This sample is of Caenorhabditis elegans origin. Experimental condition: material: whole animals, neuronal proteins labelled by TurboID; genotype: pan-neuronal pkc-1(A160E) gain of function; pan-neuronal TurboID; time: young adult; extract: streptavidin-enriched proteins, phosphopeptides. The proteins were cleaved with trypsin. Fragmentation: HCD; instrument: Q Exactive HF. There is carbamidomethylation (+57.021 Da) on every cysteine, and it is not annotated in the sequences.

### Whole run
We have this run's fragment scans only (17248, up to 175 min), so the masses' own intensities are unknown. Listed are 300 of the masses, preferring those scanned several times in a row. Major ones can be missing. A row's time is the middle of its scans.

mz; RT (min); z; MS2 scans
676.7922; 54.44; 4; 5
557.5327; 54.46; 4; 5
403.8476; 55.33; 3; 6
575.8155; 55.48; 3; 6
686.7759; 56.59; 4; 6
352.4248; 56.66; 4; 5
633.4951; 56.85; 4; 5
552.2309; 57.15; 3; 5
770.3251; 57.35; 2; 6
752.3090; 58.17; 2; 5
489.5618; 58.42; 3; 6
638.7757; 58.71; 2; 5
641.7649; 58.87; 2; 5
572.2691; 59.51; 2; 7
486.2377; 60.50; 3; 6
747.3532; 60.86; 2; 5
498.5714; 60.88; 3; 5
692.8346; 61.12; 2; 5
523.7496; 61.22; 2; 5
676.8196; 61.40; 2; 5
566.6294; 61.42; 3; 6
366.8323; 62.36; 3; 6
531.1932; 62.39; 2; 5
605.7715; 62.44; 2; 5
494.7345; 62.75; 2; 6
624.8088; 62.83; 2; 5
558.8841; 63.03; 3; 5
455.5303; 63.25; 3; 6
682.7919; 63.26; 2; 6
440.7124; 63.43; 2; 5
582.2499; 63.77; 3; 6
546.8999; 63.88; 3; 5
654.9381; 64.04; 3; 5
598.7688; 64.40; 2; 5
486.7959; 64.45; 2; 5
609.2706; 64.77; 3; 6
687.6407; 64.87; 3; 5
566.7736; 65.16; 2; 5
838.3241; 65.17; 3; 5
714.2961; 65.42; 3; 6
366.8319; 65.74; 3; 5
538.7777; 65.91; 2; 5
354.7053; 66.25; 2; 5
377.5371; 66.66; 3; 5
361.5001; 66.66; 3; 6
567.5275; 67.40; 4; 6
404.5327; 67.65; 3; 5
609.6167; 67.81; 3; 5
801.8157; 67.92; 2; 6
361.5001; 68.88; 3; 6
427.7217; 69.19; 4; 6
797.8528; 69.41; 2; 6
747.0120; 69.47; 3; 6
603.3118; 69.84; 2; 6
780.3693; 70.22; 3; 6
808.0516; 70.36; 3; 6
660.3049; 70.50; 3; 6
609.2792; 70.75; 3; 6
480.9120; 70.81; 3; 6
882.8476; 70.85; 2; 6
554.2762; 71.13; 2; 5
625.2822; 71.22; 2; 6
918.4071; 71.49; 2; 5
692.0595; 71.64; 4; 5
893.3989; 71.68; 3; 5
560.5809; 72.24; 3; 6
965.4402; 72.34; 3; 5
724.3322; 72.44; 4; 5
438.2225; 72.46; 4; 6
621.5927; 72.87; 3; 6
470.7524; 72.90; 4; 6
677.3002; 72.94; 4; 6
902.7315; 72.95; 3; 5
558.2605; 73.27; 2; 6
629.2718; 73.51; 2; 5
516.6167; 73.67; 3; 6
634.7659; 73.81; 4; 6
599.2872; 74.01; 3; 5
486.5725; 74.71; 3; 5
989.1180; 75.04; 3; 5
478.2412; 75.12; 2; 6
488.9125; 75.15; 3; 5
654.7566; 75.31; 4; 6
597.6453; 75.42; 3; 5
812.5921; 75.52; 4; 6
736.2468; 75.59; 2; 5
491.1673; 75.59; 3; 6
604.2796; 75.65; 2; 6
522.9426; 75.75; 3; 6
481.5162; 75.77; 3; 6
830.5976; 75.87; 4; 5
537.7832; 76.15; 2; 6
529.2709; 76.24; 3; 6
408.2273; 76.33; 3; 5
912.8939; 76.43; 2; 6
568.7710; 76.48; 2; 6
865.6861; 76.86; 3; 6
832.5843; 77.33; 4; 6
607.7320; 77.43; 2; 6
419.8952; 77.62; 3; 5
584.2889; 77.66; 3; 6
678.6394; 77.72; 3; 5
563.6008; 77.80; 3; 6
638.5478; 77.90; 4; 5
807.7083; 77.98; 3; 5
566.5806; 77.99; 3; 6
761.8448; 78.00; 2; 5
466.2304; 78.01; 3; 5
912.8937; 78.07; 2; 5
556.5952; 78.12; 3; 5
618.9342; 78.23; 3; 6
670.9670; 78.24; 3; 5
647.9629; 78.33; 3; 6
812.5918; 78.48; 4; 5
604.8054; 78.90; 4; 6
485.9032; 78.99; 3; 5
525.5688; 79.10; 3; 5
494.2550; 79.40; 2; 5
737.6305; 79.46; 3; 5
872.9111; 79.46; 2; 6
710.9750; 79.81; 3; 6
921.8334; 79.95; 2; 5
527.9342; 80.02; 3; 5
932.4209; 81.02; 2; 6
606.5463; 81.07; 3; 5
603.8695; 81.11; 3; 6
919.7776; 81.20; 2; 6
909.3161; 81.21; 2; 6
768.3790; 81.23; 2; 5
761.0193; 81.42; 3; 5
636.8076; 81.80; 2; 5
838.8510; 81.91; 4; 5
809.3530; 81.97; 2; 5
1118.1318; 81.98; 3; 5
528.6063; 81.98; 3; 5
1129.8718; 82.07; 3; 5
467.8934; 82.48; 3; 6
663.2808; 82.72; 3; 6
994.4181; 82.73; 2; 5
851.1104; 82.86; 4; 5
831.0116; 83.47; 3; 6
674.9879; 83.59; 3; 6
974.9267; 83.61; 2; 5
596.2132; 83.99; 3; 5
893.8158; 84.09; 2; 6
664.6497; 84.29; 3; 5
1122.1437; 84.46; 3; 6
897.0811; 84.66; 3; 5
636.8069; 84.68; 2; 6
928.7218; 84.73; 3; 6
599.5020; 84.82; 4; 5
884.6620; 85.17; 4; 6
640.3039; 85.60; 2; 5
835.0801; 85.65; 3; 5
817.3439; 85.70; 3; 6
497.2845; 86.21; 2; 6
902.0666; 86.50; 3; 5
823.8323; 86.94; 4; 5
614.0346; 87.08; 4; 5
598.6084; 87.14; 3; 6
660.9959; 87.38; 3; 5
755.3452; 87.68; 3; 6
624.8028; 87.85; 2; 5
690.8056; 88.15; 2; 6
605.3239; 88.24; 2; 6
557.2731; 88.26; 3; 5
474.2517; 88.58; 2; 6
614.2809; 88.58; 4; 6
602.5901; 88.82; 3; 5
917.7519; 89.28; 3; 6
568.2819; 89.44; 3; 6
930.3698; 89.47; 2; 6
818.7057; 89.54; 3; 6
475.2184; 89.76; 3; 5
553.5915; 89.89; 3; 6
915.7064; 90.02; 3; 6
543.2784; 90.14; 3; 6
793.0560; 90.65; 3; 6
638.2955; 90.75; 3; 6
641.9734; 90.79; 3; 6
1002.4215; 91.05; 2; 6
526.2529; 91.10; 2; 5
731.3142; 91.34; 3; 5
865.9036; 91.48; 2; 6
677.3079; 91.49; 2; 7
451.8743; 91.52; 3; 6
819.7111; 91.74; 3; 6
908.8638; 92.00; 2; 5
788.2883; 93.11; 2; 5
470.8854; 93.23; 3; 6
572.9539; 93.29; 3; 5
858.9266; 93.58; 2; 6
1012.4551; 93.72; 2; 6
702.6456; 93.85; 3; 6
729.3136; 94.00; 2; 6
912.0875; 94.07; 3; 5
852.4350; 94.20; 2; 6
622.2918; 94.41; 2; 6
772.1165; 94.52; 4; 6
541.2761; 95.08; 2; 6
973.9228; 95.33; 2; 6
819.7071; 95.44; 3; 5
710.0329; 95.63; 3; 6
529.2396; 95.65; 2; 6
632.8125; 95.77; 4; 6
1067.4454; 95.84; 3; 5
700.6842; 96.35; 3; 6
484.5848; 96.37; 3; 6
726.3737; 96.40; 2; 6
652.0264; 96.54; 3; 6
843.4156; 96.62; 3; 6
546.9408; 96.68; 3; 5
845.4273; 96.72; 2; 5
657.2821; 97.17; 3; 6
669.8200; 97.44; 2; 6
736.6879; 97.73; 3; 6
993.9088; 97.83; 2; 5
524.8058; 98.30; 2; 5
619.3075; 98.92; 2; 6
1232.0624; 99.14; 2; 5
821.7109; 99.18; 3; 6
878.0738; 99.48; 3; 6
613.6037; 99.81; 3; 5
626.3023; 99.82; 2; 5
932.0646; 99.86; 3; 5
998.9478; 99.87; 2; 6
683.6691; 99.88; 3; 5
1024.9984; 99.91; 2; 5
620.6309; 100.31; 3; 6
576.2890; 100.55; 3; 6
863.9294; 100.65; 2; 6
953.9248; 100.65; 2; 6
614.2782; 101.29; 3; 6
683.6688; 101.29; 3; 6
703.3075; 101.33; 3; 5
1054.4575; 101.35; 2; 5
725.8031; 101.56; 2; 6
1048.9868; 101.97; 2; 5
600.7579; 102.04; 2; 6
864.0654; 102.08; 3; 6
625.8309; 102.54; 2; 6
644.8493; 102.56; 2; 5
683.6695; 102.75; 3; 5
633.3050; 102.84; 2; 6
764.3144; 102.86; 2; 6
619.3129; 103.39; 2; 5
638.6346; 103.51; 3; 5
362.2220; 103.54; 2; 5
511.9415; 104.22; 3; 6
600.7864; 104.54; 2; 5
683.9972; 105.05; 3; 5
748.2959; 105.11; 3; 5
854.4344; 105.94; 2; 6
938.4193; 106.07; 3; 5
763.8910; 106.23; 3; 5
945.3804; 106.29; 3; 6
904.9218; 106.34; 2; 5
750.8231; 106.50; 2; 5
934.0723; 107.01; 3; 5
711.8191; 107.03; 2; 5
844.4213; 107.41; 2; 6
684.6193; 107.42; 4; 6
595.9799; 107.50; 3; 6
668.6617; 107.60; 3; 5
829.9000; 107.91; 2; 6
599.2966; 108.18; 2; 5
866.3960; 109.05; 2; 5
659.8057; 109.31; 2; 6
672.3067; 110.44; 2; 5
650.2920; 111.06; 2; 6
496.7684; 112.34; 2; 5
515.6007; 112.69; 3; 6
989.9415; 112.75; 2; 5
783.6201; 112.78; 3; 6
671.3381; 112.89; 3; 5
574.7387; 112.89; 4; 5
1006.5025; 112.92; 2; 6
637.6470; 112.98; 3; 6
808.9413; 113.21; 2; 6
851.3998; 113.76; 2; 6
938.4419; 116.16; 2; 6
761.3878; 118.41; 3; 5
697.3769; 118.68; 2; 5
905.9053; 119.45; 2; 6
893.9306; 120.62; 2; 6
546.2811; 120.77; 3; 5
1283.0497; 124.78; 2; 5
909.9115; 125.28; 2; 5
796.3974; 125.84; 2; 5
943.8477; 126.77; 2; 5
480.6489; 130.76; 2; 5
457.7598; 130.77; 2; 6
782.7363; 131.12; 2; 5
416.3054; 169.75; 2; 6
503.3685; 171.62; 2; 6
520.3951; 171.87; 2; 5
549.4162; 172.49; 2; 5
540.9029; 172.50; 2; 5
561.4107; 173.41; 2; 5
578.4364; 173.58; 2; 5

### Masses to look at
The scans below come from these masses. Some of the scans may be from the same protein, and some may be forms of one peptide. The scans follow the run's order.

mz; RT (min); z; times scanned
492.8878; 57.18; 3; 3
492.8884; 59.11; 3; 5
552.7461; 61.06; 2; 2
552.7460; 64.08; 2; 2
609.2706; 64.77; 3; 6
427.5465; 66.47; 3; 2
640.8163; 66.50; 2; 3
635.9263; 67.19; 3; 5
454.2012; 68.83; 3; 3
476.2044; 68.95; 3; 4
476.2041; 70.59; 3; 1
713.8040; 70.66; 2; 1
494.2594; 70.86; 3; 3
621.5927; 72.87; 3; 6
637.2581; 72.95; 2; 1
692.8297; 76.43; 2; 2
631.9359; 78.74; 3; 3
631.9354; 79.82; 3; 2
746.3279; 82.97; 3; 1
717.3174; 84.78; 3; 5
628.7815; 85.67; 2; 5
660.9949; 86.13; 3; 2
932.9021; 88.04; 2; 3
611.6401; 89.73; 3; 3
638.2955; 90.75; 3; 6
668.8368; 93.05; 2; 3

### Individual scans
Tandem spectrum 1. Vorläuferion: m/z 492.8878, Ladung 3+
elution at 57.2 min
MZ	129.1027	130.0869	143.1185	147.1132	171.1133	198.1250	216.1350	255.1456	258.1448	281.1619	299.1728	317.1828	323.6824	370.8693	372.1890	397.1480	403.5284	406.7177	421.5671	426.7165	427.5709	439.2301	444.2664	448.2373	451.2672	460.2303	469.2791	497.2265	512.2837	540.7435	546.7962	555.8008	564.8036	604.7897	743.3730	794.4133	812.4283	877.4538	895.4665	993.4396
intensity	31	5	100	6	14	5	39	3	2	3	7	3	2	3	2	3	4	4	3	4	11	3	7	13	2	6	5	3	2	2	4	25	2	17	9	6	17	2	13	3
Ranking:
1. GISKT[Phospho]PS[Phospho]DRVEK (confidence 0.95)
From: Calcineurin-interacting protein 2 (cnp-2, Q9U2D6)
Peak assignments: y1-H2O 129.1027 | y1-NH3 130.0869 | a2 143.1185 | y1 147.1132 | b2 171.1133 | int. SK-H2O 198.1250 | int. SK 216.1350 | b3 258.1448 | y5^2 323.6824 | int. SKT[Phospho] 397.1480 | y7-H3PO4^2 406.7177 | p-H3PO4^3 460.2303 | b5-H3PO4 469.2791 | y8-H3PO4^2 497.2265 | y10-H3PO4^2 604.7897 | y7-H3PO4 812.4283 | y8-H3PO4 993.4396

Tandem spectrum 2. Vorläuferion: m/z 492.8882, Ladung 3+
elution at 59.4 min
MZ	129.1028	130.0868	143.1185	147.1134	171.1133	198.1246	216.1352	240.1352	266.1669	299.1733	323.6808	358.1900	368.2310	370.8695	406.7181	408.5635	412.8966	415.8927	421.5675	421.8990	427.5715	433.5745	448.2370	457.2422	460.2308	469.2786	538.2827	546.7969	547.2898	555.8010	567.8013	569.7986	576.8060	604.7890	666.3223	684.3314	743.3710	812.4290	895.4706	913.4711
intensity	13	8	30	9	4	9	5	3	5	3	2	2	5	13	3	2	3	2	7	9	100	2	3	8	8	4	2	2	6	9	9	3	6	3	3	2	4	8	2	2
Same precursor as scan 1, but 2 min later. A modification may sit on another residue here, which would move the fragments between the two sites. Shared peaks include that scan's b2, y1 and y5^2.
Ranking:
1. GIS[Phospho]KTPS[Phospho]DRVEK (confidence 0.99)
From: Calcineurin-interacting protein 2 (cnp-2, Q9U2D6)
Peak assignments: y1-H2O 129.1028 | y1-NH3 130.0868 | a2 143.1185 | y1 147.1134 | b2 171.1133 | b3-H3PO4 240.1352 | y4^2 266.1669 | y5^2 323.6808 | y6-H3PO4^2 358.1900 | b4-H3PO4 368.2310 | y7-H3PO4^2 406.7181 | y8-H3PO4^2 457.2422 | p-H3PO4^3 460.2308 | b5-H3PO4 469.2786 | y10-H3PO4^2 604.7890 | y7-H3PO4 812.4290 | y8-H3PO4 913.4711

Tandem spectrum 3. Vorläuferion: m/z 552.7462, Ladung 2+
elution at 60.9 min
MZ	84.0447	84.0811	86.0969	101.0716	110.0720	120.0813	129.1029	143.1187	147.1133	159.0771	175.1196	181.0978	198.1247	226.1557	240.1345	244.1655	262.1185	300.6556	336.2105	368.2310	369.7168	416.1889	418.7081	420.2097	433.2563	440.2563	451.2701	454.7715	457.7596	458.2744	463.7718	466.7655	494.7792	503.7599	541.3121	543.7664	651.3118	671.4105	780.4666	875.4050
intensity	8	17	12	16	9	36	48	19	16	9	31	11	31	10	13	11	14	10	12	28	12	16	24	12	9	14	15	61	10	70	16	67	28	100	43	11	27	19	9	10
Ranking:
1. GIS[Phospho]KT[Phospho]PSVR (confidence 0.98)
From: Calcineurin-interacting protein 2 (cnp-2, Q9U2D6)
Peak assignments: imm(K-NH3) 84.0811 | imm(L/I) 86.0969 | a2 143.1187 | y1 175.1196 | b3-H3PO4 240.1345 | b4-H3PO4 368.2310 | y7-H3PO4^2 418.7081 | y4-H2O 440.2563 | y4 458.2744 | p-H3PO4^2 503.7599 | y5-H3PO4 541.3121

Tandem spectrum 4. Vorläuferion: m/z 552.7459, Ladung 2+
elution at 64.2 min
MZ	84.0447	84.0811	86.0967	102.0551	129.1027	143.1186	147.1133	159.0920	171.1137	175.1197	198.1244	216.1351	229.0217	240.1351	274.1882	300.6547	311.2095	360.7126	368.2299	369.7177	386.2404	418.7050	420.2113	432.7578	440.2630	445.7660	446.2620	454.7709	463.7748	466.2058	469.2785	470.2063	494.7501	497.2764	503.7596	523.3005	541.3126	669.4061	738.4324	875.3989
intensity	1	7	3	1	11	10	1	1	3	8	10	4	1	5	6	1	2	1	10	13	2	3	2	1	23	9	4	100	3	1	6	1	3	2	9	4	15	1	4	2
Ranking:
1. GIS[Phospho]KTPS[Phospho]VR (confidence 0.95)
From: Calcineurin-interacting protein 2 (cnp-2, Q9U2D6)
Peak assignments: imm(K-NH3) 84.0811 | imm(L/I) 86.0967 | a2 143.1186 | b2 171.1137 | y1 175.1197 | b3-H3PO4 240.1351 | y2 274.1882 | b4-H3PO4 368.2299 | y7-H3PO4^2 418.7050 | y4-H3PO4 440.2630 | b4 466.2058 | b5-H3PO4 469.2785 | p-H3PO4^2 503.7596 | y5-H3PO4 541.3126 | y6-H3PO4 669.4061

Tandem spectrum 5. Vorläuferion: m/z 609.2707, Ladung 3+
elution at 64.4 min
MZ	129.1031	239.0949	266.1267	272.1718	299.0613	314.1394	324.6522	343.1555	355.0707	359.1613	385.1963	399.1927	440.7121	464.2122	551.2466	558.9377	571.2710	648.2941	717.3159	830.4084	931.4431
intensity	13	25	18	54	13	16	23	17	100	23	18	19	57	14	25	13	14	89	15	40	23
Ranking:
1. HQHHSGITLS[Phospho]PSDSSR (confidence 0.98)
From: Calcineurin-interacting protein 2 (cnp-2, Q9U2D6)
Peak assignments: b2 266.1267 | b5^2 314.1394 | y6^2 324.6522 | y7-H3PO4^2 359.1613 | b7^2 399.1927 | b8-H2O^2 440.7121 | y4 464.2122 | y5 551.2466 | y6 648.2941 | y7-H3PO4 717.3159 | y8-H3PO4 830.4084 | y9-H3PO4 931.4431

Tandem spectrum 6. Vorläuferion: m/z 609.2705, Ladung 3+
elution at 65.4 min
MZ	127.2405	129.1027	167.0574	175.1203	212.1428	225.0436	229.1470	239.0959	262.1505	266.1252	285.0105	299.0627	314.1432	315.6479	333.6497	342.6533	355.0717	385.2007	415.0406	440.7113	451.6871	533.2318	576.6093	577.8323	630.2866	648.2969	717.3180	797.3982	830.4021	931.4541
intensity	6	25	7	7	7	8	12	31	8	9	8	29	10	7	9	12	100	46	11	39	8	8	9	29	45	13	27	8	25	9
Ranking:
1. HQHHSGITLSPS[Phospho]DSSR (confidence 0.45)
2. HQHHSGITLSPSDS[Phospho]SR (confidence 0.25)
3. HQHHSGITLS[Phospho]PSDSSR (confidence 0.20)
4. HQHHSGITLSPSDSS[Phospho]R (confidence 0.05)
These differ only in where the modification sits.
From: Calcineurin-interacting protein 2 (cnp-2, Q9U2D6)
Peak assignments (first sequence): y1 175.1203 | y2 262.1505 | b2 266.1252 | b5^2 314.1432 | y6-H3PO4^2 315.6479 | b6-H2O^2 333.6497 | b6^2 342.6533 | b8-H2O^2 440.7113 | y5-H3PO4 533.2318 | p-H3PO4^3 576.6093 | y6-H3PO4 630.2866 | y7-H3PO4 717.3180 | y8-H3PO4 830.4021 | y9-H3PO4 931.4541

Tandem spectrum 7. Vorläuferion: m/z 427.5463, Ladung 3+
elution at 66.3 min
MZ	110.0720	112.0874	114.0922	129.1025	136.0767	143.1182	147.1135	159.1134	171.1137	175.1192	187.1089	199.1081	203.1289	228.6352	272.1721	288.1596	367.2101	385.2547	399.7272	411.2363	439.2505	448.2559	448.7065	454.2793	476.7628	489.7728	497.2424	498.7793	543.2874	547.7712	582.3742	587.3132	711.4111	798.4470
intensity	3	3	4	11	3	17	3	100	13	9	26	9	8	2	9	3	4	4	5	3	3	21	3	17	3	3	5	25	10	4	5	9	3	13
Ranking:
1. SVTPSEKS[Phospho]LPR (confidence 0.98)
From: Calcineurin-interacting protein 2 (cnp-2, Q9U2D6)
Peak assignments: imm(R-NH3) 112.0874 | a2 159.1134 | int. TP-CO 171.1137 | y1 175.1192 | b2 187.1089 | int. TP 199.1081 | y2 272.1721 | b3 288.1596 | y3 385.2547 | y7-H3PO4^2 399.7272 | y8-H3PO4^2 448.2559 | y4-H3PO4 454.2793 | y8^2 497.2424 | y9-H3PO4^2 498.7793 | y9^2 547.7712 | y5-H3PO4 582.3742 | y6-H3PO4 711.4111 | y7-H3PO4 798.4470

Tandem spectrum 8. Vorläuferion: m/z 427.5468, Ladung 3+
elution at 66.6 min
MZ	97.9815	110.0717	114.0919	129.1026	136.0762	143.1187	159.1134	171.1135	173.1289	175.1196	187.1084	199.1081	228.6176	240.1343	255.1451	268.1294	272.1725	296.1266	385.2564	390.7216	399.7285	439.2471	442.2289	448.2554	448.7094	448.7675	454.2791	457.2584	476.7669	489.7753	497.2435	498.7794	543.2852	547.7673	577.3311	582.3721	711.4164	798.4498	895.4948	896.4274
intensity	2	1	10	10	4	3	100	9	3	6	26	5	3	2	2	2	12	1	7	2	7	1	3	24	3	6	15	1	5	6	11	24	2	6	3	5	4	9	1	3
Same precursor as scan 7 and at about the same time. Shared peaks include that scan's b2, y1, y2, y3, y8^2 and y9^2.
Ranking:
1. SVTPSEKS[Phospho]LPR (confidence 0.99)
From: Calcineurin-interacting protein 2 (cnp-2, Q9U2D6)
Peak assignments: a2 159.1134 | int. TP-CO 171.1135 | y1 175.1196 | b2 187.1084 | int. TP 199.1081 | y2-NH3 255.1451 | y2 272.1725 | y3 385.2564 | y7-H3PO4^2 399.7285 | int. PSEK 442.2289 | y8-H3PO4^2 448.2554 | y4-H3PO4 454.2791 | y8^2 497.2435 | y9-H3PO4^2 498.7794 | y9^2 547.7673 | y5-H3PO4 582.3721 | y6-H3PO4 711.4164 | y7-H3PO4 798.4498 | y8-H3PO4 895.4948 | y7 896.4274

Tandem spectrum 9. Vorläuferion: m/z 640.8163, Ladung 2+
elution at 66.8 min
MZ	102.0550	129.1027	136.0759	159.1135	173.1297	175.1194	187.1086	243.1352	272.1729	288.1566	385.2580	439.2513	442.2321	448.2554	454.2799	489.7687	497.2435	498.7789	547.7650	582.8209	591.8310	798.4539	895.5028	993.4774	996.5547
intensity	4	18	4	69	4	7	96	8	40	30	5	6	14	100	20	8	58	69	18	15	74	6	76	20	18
The same neutral mass as scan 8, at another charge and at about the same time. Recurring here: that scan's b2, y1, y2, y3, y8^2 and y9^2.
Ranking:
1. SVTPSEKS[Phospho]LPR (confidence 0.90)
2. SVTPS[Phospho]EKSLPR (confidence 0.05)
These differ only in where the modification sits.
From: Calcineurin-interacting protein 2 (cnp-2, Q9U2D6)
Peak assignments (first sequence): imm(E) 102.0550 | a2 159.1135 | y1 175.1194 | b2 187.1086 | y2 272.1729 | b3 288.1566 | y3 385.2580 | int. PSEK 442.2321 | y8-H3PO4^2 448.2554 | y4-H3PO4 454.2799 | y8^2 497.2435 | y9-H3PO4^2 498.7789 | y9^2 547.7650 | p-H3PO4^2 591.8310 | y7-H3PO4 798.4539 | y8-H3PO4 895.5028 | y8 993.4774 | y9-H3PO4 996.5547

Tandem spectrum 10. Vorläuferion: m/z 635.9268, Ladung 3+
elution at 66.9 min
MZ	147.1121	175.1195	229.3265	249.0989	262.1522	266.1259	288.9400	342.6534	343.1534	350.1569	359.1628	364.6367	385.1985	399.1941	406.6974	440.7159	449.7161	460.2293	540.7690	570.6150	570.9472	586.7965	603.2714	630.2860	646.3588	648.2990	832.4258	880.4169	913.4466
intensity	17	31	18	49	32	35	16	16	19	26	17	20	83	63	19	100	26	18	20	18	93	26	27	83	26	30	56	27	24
Ranking:
1. HQHHSGITLS[Phospho]PS[Phospho]DSSR (confidence 0.25)
2. HQHHSGITLS[Phospho]PSDS[Phospho]SR (confidence 0.25)
3. HQHHSGIT[Phospho]LSPSDS[Phospho]SR (confidence 0.15)
4. HQHHSGIT[Phospho]LSPS[Phospho]DSSR (confidence 0.10)
5. other (confidence 0.25)
These differ only in where the modification sits.
From: Calcineurin-interacting protein 2 (cnp-2, Q9U2D6), if the peptide is right
Peak assignments (first sequence): y1 175.1195 | b2-NH3 249.0989 | y2 262.1522 | b2 266.1259 | b6^2 342.6534 | y6^2 364.6367 | b7^2 399.1941 | b8-H2O^2 440.7159 | b8^2 449.7161 | b10-H3PO4^2 540.7690 | p-H3PO4^3 603.2714 | y6-H3PO4 630.2860 | b8-H2O 880.4169

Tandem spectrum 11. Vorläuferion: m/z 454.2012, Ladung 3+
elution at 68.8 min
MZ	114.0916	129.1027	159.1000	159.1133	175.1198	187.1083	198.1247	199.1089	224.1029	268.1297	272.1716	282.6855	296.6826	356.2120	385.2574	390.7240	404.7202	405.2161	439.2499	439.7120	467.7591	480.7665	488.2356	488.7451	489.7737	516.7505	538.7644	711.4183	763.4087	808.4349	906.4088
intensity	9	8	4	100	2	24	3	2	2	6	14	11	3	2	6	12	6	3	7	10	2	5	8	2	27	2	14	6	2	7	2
Compared with scan 8, the neutral mass is about 79.96 Da heavier. Recurring here: scan 8's b2, y1, y2 and y3.
Ranking:
1. SVTPS[Phospho]EKS[Phospho]LPR (confidence 0.90)
From: Calcineurin-interacting protein 2 (cnp-2, Q9U2D6)
Peak assignments: a2 159.1133 | y1 175.1198 | b2 187.1083 | int. TP 199.1089 | y2 272.1716 | y6-H3PO4^2 356.2120 | y3 385.2574 | y7-H3PO4^2 439.7120 | y8-H3PO4^2 488.2356 | y9-H3PO4^2 538.7644 | y6-H3PO4 711.4183

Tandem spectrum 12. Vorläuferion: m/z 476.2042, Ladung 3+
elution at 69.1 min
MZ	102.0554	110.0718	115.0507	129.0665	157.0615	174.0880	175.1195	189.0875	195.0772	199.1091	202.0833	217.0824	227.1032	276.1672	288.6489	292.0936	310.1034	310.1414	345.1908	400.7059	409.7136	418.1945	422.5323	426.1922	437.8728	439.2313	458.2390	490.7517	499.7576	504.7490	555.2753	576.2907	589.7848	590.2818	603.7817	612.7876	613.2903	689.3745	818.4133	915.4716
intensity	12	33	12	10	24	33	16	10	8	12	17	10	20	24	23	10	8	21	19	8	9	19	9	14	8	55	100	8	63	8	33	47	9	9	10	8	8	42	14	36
Ranking:
1. NSET[Phospho]PELHYTR (confidence 0.98)
From: Calcineurin-interacting protein 2 (cnp-2, Q9U2D6)
Peak assignments: imm(E) 102.0554 | imm(H) 110.0718 | a2 174.0880 | y1 175.1195 | int. SE-CO 189.0875 | int. PE-CO 199.1091 | b2 202.0833 | int. SE 217.0824 | int. PE 227.1032 | y2 276.1672 | y4^2 288.6489 | y5^2 345.1908 | y6-H2O^2 400.7059 | y6^2 409.7136 | y3 439.2313 | y7^2 458.2390 | y8-H3PO4^2 499.7576 | y4 576.2907 | y5 689.3745 | y6 818.4133 | y7 915.4716

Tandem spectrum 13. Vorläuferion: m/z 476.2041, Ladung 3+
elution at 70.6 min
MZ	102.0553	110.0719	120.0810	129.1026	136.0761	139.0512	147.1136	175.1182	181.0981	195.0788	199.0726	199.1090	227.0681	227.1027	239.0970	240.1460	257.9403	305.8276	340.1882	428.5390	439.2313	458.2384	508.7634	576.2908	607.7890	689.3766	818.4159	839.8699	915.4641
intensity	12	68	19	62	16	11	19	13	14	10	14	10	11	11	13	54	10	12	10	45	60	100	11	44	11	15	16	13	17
The same precursor as scan 12, but 2 min later. A modification may sit on another residue here, which would move the fragments between the two sites. Recurring here: scan 12's y1, y3, y4, y5, y6, y7 and y7^2.
Ranking:
1. NS[Phospho]ETPELHYTR (confidence 0.95)
From: Calcineurin-interacting protein 2 (cnp-2, Q9U2D6)
Peak assignments: imm(E) 102.0553 | imm(H) 110.0719 | imm(Y) 136.0761 | y1 175.1182 | int. TP-H2O 181.0981 | int. TP 199.1090 | int. PE 227.1027 | int. PEL 340.1882 | y3 439.2313 | y7^2 458.2384 | y8^2 508.7634 | y4 576.2908 | y10-H3PO4^2 607.7890 | y5 689.3766 | y6 818.4159 | y7 915.4641

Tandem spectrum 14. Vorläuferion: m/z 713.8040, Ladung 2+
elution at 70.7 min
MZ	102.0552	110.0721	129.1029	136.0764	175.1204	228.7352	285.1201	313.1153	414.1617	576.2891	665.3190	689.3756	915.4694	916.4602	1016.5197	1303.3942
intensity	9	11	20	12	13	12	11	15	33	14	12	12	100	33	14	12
The same neutral mass as scan 12, at another charge, but 2 min later. A modification may sit on another residue here, which would move the fragments between the two sites. Recurring here: that scan's y1, y4, y5 and y7.
Ranking:
1. NS[Phospho]ETPELHYTR (confidence 0.90)
2. NSET[Phospho]PELHYTR (confidence 0.10)
These differ only in where the modification sits.
From: Calcineurin-interacting protein 2 (cnp-2, Q9U2D6)
Peak assignments (first sequence): imm(E) 102.0552 | imm(H) 110.0721 | imm(Y) 136.0764 | y1 175.1204 | b3-H3PO4 313.1153 | b4-H3PO4 414.1617 | y4 576.2891 | y5 689.3756 | y7 915.4694 | y8 1016.5197

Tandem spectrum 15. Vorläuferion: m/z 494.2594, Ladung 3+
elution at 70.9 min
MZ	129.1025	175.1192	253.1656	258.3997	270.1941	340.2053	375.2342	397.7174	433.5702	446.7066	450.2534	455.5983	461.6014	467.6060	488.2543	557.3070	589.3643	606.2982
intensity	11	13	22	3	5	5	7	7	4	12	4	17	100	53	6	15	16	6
Ranking:
1. LRPSRS[Phospho]DTILSR (confidence 0.50)
2. LRPS[Phospho]RSDTILSR (confidence 0.40)
These differ only in where the modification sits.
From: Calcineurin-interacting protein 2 (cnp-2, Q9U2D6)
Peak assignments (first sequence): y1 175.1192 | b2-NH3 253.1656 | b2 270.1941 | b6-H3PO4^2 340.2053 | y3 375.2342 | b7-H3PO4^2 397.7174 | b7^2 446.7066 | p-H3PO4^3 461.6014 | p-H2O^3 488.2543 | y10-H3PO4^2 557.3070 | y5 589.3643 | y10^2 606.2982

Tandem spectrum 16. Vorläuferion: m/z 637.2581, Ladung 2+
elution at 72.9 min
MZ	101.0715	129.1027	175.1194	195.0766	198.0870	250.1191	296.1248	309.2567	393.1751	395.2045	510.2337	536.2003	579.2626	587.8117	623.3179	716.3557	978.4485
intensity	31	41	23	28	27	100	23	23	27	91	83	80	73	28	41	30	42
Ranking:
1. QS[Phospho]PEELDYGR (confidence 0.99)
From: Calcineurin-interacting protein 2 (cnp-2, Q9U2D6)
Peak assignments: a1 101.0715 | y1 175.1194 | b2-H3PO4 198.0870 | y3 395.2045 | y4 510.2337 | y5 623.3179 | y8 978.4485

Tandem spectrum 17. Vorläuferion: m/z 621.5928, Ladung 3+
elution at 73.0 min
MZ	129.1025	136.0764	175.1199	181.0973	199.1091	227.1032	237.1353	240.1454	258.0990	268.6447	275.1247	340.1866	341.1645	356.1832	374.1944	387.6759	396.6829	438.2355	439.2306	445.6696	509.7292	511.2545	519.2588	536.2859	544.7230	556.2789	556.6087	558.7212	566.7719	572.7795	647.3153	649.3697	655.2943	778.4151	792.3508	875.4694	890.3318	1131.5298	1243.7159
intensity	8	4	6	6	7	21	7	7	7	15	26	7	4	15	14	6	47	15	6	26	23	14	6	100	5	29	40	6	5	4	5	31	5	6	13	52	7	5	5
Ranking:
1. HHVHS[Phospho]ET[Phospho]PELPYTR (confidence 0.99)
From: Calcineurin-interacting protein 2 (cnp-2, Q9U2D6)
Peak assignments: imm(Y) 136.0764 | y1 175.1199 | int. PE-CO 199.1091 | int. PE 227.1032 | int. HV 237.1353 | y4^2 268.6447 | b2 275.1247 | int. PEL 340.1866 | b3-H2O 356.1832 | b3 374.1944 | y7^2 438.2355 | y3 439.2306 | b7-H3PO4^2 445.6696 | b4 511.2545 | y4-NH3 519.2588 | y4 536.2859 | b9-H3PO4^2 558.7212 | y5 649.3697 | y6 778.4151 | y7 875.4694 | b7-H3PO4 890.3318

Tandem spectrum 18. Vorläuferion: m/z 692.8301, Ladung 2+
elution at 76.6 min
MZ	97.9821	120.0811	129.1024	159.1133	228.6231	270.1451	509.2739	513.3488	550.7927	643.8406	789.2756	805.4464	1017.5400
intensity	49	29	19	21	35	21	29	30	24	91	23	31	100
Ranking:
1. SVT[Phospho]PDYEPLRK (confidence 0.85)
2. other (confidence 0.15)
From: Calcineurin-interacting protein 2 (cnp-2, Q9U2D6)
Peak assignments: y1-H2O 129.1024 | a2 159.1133 | b3-H3PO4 270.1451 | y8^2 509.2739 | y4 513.3488 | y9-H3PO4^2 550.7927 | p-H3PO4^2 643.8406 | y6 805.4464 | y8 1017.5400

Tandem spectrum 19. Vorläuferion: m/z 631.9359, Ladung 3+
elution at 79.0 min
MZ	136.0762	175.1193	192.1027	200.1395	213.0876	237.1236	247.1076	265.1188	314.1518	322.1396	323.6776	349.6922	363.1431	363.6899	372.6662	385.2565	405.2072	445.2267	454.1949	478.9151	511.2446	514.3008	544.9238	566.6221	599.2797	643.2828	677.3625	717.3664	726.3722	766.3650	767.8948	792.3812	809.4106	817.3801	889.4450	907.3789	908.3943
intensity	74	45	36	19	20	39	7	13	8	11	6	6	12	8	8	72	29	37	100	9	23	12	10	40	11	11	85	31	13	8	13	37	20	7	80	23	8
Ranking:
1. YTHRS[Phospho]VT[Phospho]PDYEPLR (confidence 0.80)
2. YT[Phospho]HRSVT[Phospho]PDYEPLR (confidence 0.15)
These differ only in where the modification sits.
From: Calcineurin-interacting protein 2 (cnp-2, Q9U2D6)
Peak assignments (first sequence): imm(Y) 136.0762 | y1 175.1193 | int. PD 213.0876 | a2 237.1236 | b2-H2O 247.1076 | b2 265.1188 | b5-H3PO4^2 314.1518 | b5^2 363.1431 | b6-H3PO4^2 363.6899 | y3 385.2565 | y7^2 445.2267 | b7-H3PO4^2 454.1949 | y4 514.3008 | p-H3PO4^3 599.2797 | y5 677.3625 | b6-H3PO4 726.3722 | y12-H3PO4^2 766.3650 | y7 889.4450 | b7-H3PO4 907.3789

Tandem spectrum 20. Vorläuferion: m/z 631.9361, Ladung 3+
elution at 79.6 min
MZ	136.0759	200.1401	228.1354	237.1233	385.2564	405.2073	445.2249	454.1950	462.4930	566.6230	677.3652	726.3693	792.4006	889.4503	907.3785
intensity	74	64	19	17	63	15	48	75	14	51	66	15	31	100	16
Ranking:
1. YTHRS[Phospho]VT[Phospho]PDYEPLR (confidence 0.40)
2. YT[Phospho]HRSVT[Phospho]PDYEPLR (confidence 0.30)
3. YT[Phospho]HRS[Phospho]VTPDYEPLR (confidence 0.10)
4. Y[Phospho]THRS[Phospho]VTPDYEPLR (confidence 0.05)
5. other (confidence 0.15)
These differ only in where the modification sits.
From: Calcineurin-interacting protein 2 (cnp-2, Q9U2D6)
Peak assignments (first sequence): imm(Y) 136.0759 | a2 237.1233 | y3 385.2564 | y7^2 445.2249 | b7-H3PO4^2 454.1950 | y5 677.3652 | b6-H3PO4 726.3693 | y6 792.4006 | y7 889.4503 | b7-H3PO4 907.3785

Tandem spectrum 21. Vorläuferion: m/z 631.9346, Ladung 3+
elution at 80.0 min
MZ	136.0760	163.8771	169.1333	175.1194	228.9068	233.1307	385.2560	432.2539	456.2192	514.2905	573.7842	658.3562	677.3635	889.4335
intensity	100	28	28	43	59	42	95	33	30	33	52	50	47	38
Ranking:
1. YTHRS[Phospho]VT[Phospho]PDYEPLR (confidence 0.40)
2. YT[Phospho]HRSVT[Phospho]PDYEPLR (confidence 0.25)
3. YT[Phospho]HRS[Phospho]VTPDYEPLR (confidence 0.10)
4. Y[Phospho]THRSVT[Phospho]PDYEPLR (confidence 0.05)
5. other (confidence 0.20)
These differ only in where the modification sits.
From: Calcineurin-interacting protein 2 (cnp-2, Q9U2D6)
Peak assignments (first sequence): imm(Y) 136.0760 | y1 175.1194 | y3 385.2560 | y4 514.2905 | y5 677.3635 | y7 889.4335

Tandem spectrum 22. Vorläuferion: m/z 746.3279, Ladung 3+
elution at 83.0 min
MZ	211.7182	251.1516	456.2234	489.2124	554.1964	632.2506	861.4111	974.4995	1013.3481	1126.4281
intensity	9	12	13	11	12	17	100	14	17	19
Ranking:
1. SERT[Phospho]PCSDIHIPYNNPEK (confidence 0.80)
2. S[Phospho]ERTPCSDIHIPYNNPEK (confidence 0.10)
These differ only in where the modification sits.
From: Calcineurin-interacting protein 2 (cnp-2, Q9U2D6)
Peak assignments (first sequence): int. IH 251.1516 | b4-H3PO4 456.2234 | int. PYNN 489.2124 | b4 554.1964 | b10^2 632.2506 | y7 861.4111 | y8 974.4995 | b8 1013.3481 | b9 1126.4281

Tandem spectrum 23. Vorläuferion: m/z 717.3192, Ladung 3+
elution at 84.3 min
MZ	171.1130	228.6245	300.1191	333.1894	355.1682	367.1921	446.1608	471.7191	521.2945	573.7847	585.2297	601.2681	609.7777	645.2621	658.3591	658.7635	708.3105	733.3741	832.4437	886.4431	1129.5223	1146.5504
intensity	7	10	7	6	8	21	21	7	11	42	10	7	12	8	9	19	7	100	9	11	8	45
Ranking:
1. T[Phospho]PCSDIHIPYNNPEKER (confidence 0.70)
2. TPCS[Phospho]DIHIPYNNPEKER (confidence 0.15)
These differ only in where the modification sits.
From: Calcineurin-interacting protein 2 (cnp-2, Q9U2D6)
Peak assignments (first sequence): b7^2 446.1608 | y9^2 573.7847 | y5 658.3591 | y7 886.4431 | y9 1146.5504

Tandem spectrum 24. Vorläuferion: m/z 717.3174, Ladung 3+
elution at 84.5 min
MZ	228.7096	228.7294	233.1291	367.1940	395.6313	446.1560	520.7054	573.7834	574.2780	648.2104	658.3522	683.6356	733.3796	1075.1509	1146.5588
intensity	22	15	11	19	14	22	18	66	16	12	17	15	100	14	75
Ranking:
1. T[Phospho]PCSDIHIPYNNPEKER (confidence 0.45)
2. TPCS[Phospho]DIHIPYNNPEKER (confidence 0.15)
3. other (confidence 0.40)
These differ only in where the modification sits.
From: Calcineurin-interacting protein 2 (cnp-2, Q9U2D6), if the peptide is right
Peak assignments (first sequence): b7^2 446.1560 | y9^2 573.7834 | y5 658.3522 | y9 1146.5588

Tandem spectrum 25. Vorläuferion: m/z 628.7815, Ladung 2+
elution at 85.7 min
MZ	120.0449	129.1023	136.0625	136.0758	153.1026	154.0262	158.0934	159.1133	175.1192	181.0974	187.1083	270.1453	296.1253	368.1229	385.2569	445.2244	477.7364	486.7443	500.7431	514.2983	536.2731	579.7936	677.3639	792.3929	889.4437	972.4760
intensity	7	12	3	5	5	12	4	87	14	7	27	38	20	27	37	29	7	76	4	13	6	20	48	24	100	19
Compared with scan 18, this peptide measures about 128.10 Da lighter. Shifted by that mass, divided by the ion's charge: that scan's y4 to 385.2569 (y3 here), y6 to 677.3639 (y5 here), y8 to 889.4437 (y7 here), y8^2 to 445.2244 (y7^2 here).
Ranking:
1. SVT[Phospho]PDYEPLR (confidence 0.99)
From: Calcineurin-interacting protein 2 (cnp-2, Q9U2D6)
Peak assignments: imm(Y) 136.0758 | y1-NH3 158.0934 | a2 159.1133 | y1 175.1192 | b2 187.1083 | b3-H3PO4 270.1453 | b3 368.1229 | y3 385.2569 | y7^2 445.2244 | y8-H3PO4^2 486.7443 | y4 514.2983 | y9-H3PO4^2 536.2731 | p-H3PO4^2 579.7936 | y5 677.3639 | y6 792.3929 | y7 889.4437 | y8-H3PO4 972.4760

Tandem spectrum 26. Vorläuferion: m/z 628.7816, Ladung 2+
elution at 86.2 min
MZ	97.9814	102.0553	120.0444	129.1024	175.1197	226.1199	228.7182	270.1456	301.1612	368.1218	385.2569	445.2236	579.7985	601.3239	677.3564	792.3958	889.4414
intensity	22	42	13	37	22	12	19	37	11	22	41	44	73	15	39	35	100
Same precursor as scan 25. A modification may sit on another residue here, which would move the fragments between the two sites. Recurring here: that scan's b3, y1, y3, y5, y6, y7 and y7^2.
Ranking:
1. S[Phospho]VTPDYEPLR (confidence 0.85)
2. SVT[Phospho]PDYEPLR (confidence 0.15)
These differ only in where the modification sits.
From: Calcineurin-interacting protein 2 (cnp-2, Q9U2D6)
Peak assignments (first sequence): imm(E) 102.0553 | y1 175.1197 | b3-H3PO4 270.1456 | b3 368.1218 | y3 385.2569 | y7^2 445.2236 | p-H3PO4^2 579.7985 | y5 677.3564 | y6 792.3958 | y7 889.4414

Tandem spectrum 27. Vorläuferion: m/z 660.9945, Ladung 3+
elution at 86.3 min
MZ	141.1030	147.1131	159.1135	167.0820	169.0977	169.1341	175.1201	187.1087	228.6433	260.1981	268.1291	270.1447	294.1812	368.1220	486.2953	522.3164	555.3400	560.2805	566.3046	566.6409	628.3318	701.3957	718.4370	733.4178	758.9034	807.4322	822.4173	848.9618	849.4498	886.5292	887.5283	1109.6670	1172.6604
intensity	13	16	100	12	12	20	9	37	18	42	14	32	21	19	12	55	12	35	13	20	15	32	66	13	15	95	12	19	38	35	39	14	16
Relative to scan 26, the neutral mass is about 724.41 Da heavier. Shared peaks include that scan's b3. Moved by the same mass, divided by the ion's charge: scan 26's y3 to 1109.6670 (y9 here), y7^2 to 807.4322 (y13^2 here).
Ranking:
1. SVT[Phospho]PDYEPLRKEPELK (confidence 0.85)
2. S[Phospho]VTPDYEPLRKEPELK (confidence 0.15)
These differ only in where the modification sits.
From: Calcineurin-interacting protein 2 (cnp-2, Q9U2D6)
Peak assignments (first sequence): y1 147.1131 | a2 159.1135 | b2-H2O 169.0977 | b2 187.1087 | y2 260.1981 | b3-H3PO4 270.1447 | b3 368.1220 | y4 486.2953 | y9^2 555.3400 | p-H3PO4^3 628.3318 | y11^2 701.3957 | y12^2 758.9034 | y13^2 807.4322 | y14-H3PO4^2 848.9618 | y9 1109.6670

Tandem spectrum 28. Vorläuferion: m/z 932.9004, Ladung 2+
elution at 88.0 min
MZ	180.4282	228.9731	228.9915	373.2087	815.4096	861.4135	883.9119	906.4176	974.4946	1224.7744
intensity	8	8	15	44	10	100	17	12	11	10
Ranking:
1. T[Phospho]PCSDIHIPYNNPEK (confidence 0.45)
2. TPCS[Phospho]DIHIPYNNPEK (confidence 0.15)
3. other (confidence 0.40)
These differ only in where the modification sits.
From: Calcineurin-interacting protein 2 (cnp-2, Q9U2D6), if the peptide is right
Peak assignments (first sequence): y3 373.2087 | y7 861.4135 | p-H3PO4^2 883.9119 | b8-H3PO4 906.4176 | y8 974.4946

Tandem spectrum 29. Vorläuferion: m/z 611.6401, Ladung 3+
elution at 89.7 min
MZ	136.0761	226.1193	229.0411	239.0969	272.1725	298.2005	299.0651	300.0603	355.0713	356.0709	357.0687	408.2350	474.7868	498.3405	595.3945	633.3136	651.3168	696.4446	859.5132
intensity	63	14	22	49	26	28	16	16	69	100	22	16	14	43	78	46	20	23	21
Ranking:
1. ENPRAT[Phospho]PQYTPPLIR (confidence 0.85)
2. other (confidence 0.15)
From: Calcineurin-interacting protein 2 (cnp-2, Q9U2D6)
Peak assignments: imm(Y) 136.0761 | int. PQ 226.1193 | y5^2 298.2005 | y4 498.3405 | y5 595.3945 | y10^2 633.3136 | b6-H3PO4 651.3168 | y6 696.4446 | y7 859.5132

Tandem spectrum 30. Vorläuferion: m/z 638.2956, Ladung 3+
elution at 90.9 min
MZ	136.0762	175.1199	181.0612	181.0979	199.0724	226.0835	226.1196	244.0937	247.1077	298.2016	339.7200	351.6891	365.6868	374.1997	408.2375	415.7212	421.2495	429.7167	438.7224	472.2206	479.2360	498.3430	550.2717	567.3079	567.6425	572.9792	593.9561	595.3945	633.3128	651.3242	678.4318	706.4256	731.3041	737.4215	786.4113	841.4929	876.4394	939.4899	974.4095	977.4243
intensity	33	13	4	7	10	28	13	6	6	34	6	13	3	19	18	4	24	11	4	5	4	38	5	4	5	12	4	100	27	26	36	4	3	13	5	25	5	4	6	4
Relative to scan 29, the neutral mass is about 79.97 Da heavier. Shared peaks include scan 29's y4, y5 and y5^2.
Ranking:
1. ENPRAT[Phospho]PQYT[Phospho]PPLIR (confidence 0.99)
From: Calcineurin-interacting protein 2 (cnp-2, Q9U2D6)
Peak assignments: imm(Y) 136.0762 | y1 175.1199 | b2-H2O 226.0835 | int. PQ 226.1196 | b2 244.0937 | y5^2 298.2016 | y6-H3PO4^2 339.7200 | y7-H3PO4^2 421.2495 | b8-H3PO4^2 438.7224 | b4-H2O 479.2360 | y4 498.3430 | b5-H2O 550.2717 | y5 595.3945 | b6-H3PO4 651.3242 | y6-H3PO4 678.4318 | y13-H3PO4^2 786.4113 | y7-H3PO4 841.4929 | b8-H3PO4 876.4394 | b8 974.4095

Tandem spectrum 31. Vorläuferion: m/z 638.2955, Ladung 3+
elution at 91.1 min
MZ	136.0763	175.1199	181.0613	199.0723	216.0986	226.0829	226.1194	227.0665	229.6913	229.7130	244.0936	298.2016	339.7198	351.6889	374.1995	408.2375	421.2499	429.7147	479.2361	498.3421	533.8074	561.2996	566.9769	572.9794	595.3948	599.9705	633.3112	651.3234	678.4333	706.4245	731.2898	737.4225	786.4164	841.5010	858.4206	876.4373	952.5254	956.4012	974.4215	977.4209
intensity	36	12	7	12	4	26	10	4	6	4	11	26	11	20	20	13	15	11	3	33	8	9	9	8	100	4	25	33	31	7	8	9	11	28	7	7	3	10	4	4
The same precursor as scan 30 and at about the same time. The peaks in common include that scan's b2, b8, y1, y4, y5 and y5^2.
Ranking:
1. ENPRAT[Phospho]PQYT[Phospho]PPLIR (confidence 0.99)
From: Calcineurin-interacting protein 2 (cnp-2, Q9U2D6)
Peak assignments: imm(Y) 136.0763 | y1 175.1199 | a2 216.0986 | b2-H2O 226.0829 | int. PQ 226.1194 | b2-NH3 227.0665 | b2 244.0936 | y5^2 298.2016 | y6-H3PO4^2 339.7198 | y7-H3PO4^2 421.2499 | b4-H2O 479.2361 | y4 498.3421 | y9-H3PO4^2 533.8074 | y5 595.3948 | b6-H3PO4 651.3234 | y6-H3PO4 678.4333 | b6-H2O 731.2898 | y13-H3PO4^2 786.4164 | y7-H3PO4 841.5010 | b8-H3PO4 876.4373 | b8-H2O 956.4012 | b8 974.4215

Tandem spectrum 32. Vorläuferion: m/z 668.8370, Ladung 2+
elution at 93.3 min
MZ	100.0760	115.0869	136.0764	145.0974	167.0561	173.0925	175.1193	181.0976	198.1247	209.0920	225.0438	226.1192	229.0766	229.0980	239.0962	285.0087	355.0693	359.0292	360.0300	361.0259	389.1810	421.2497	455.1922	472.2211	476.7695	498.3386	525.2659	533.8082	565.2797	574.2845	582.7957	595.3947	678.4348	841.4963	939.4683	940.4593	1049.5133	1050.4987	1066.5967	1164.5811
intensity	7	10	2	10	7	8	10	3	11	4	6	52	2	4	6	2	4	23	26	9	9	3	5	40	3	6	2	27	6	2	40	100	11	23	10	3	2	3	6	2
Against scan 31, this peptide measures about 576.21 Da lighter. Shared peaks include that scan's y1, y4 and y5.
Ranking:
1. ATPQYT[Phospho]PPLIR (confidence 0.99)
From: Calcineurin-interacting protein 2 (cnp-2, Q9U2D6)
Peak assignments: imm(Y) 136.0764 | a2 145.0974 | b2 173.0925 | y1 175.1193 | int. PQ-CO 198.1247 | int. PQ 226.1192 | int. PQY 389.1810 | y7-H3PO4^2 421.2497 | y4 498.3386 | y8-H2O^2 525.2659 | y9-H3PO4^2 533.8082 | y9-NH3^2 574.2845 | y9^2 582.7957 | y5 595.3947 | y6-H3PO4 678.4348 | y7-H3PO4 841.4963 | y7 939.4683 | y8-H2O 1049.5133 | y8-NH3 1050.4987 | y9-H3PO4 1066.5967 | y9 1164.5811

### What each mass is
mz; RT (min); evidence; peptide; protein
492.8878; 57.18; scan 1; GISKT[Phospho]PS[Phospho]DRVEK; cnp-2
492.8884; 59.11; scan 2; GIS[Phospho]KTPS[Phospho]DRVEK; cnp-2
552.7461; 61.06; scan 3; GIS[Phospho]KT[Phospho]PSVR; cnp-2
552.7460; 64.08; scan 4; GIS[Phospho]KTPS[Phospho]VR; cnp-2
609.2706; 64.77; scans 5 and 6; HQHHSGITLS[Phospho]PSDSSR; cnp-2
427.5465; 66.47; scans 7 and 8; SVTPSEKS[Phospho]LPR; cnp-2
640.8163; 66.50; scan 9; SVTPSEKS[Phospho]LPR (site uncertain); cnp-2
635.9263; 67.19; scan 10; HQHHSGITLS[Phospho]PS[Phospho]DSSR (only a guess); cnp-2, if the peptide is right
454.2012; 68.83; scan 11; SVTPS[Phospho]EKS[Phospho]LPR; cnp-2
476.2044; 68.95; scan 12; NSET[Phospho]PELHYTR; cnp-2
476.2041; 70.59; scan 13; NS[Phospho]ETPELHYTR; cnp-2
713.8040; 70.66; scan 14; NS[Phospho]ETPELHYTR (site uncertain); cnp-2
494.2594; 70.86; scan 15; LRPSRS[Phospho]DTILSR (site uncertain); cnp-2
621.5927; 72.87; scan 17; HHVHS[Phospho]ET[Phospho]PELPYTR; cnp-2
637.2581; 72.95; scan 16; QS[Phospho]PEELDYGR; cnp-2
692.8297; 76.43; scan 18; SVT[Phospho]PDYEPLRK; cnp-2
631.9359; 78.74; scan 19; YTHRS[Phospho]VT[Phospho]PDYEPLR (site uncertain); cnp-2
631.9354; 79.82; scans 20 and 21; YTHRS[Phospho]VT[Phospho]PDYEPLR (site uncertain); cnp-2
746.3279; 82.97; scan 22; SERT[Phospho]PCSDIHIPYNNPEK (site uncertain); cnp-2
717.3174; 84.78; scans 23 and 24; T[Phospho]PCSDIHIPYNNPEKER (site uncertain); cnp-2
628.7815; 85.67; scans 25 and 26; SVT[Phospho]PDYEPLR; cnp-2
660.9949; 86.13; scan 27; SVT[Phospho]PDYEPLRKEPELK (site uncertain); cnp-2
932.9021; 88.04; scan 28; T[Phospho]PCSDIHIPYNNPEK (only a guess); cnp-2, if the peptide is right
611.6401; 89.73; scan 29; ENPRAT[Phospho]PQYTPPLIR; cnp-2
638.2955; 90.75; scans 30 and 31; ENPRAT[Phospho]PQYT[Phospho]PPLIR; cnp-2
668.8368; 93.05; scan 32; ATPQYT[Phospho]PPLIR; cnp-2

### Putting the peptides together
- Scans 1, 2, 3, 4, 5, 6, 7, 8, 9, 11, 12, 13, 14, 15, 16, 17, 18, 19, 20, 21, 22, 23, 25, 26, 27, 29, 30, 31 and 32: 16 peptides of Calcineurin-interacting protein 2 (cnp-2, Q9U2D6). These scans cover residues 56-70, 107-126, 147-162, 302-313, 463-485, 526-535, 573-592 and 607-640 of its 732 residues. Scans 10, 24 and 28 may belong here too.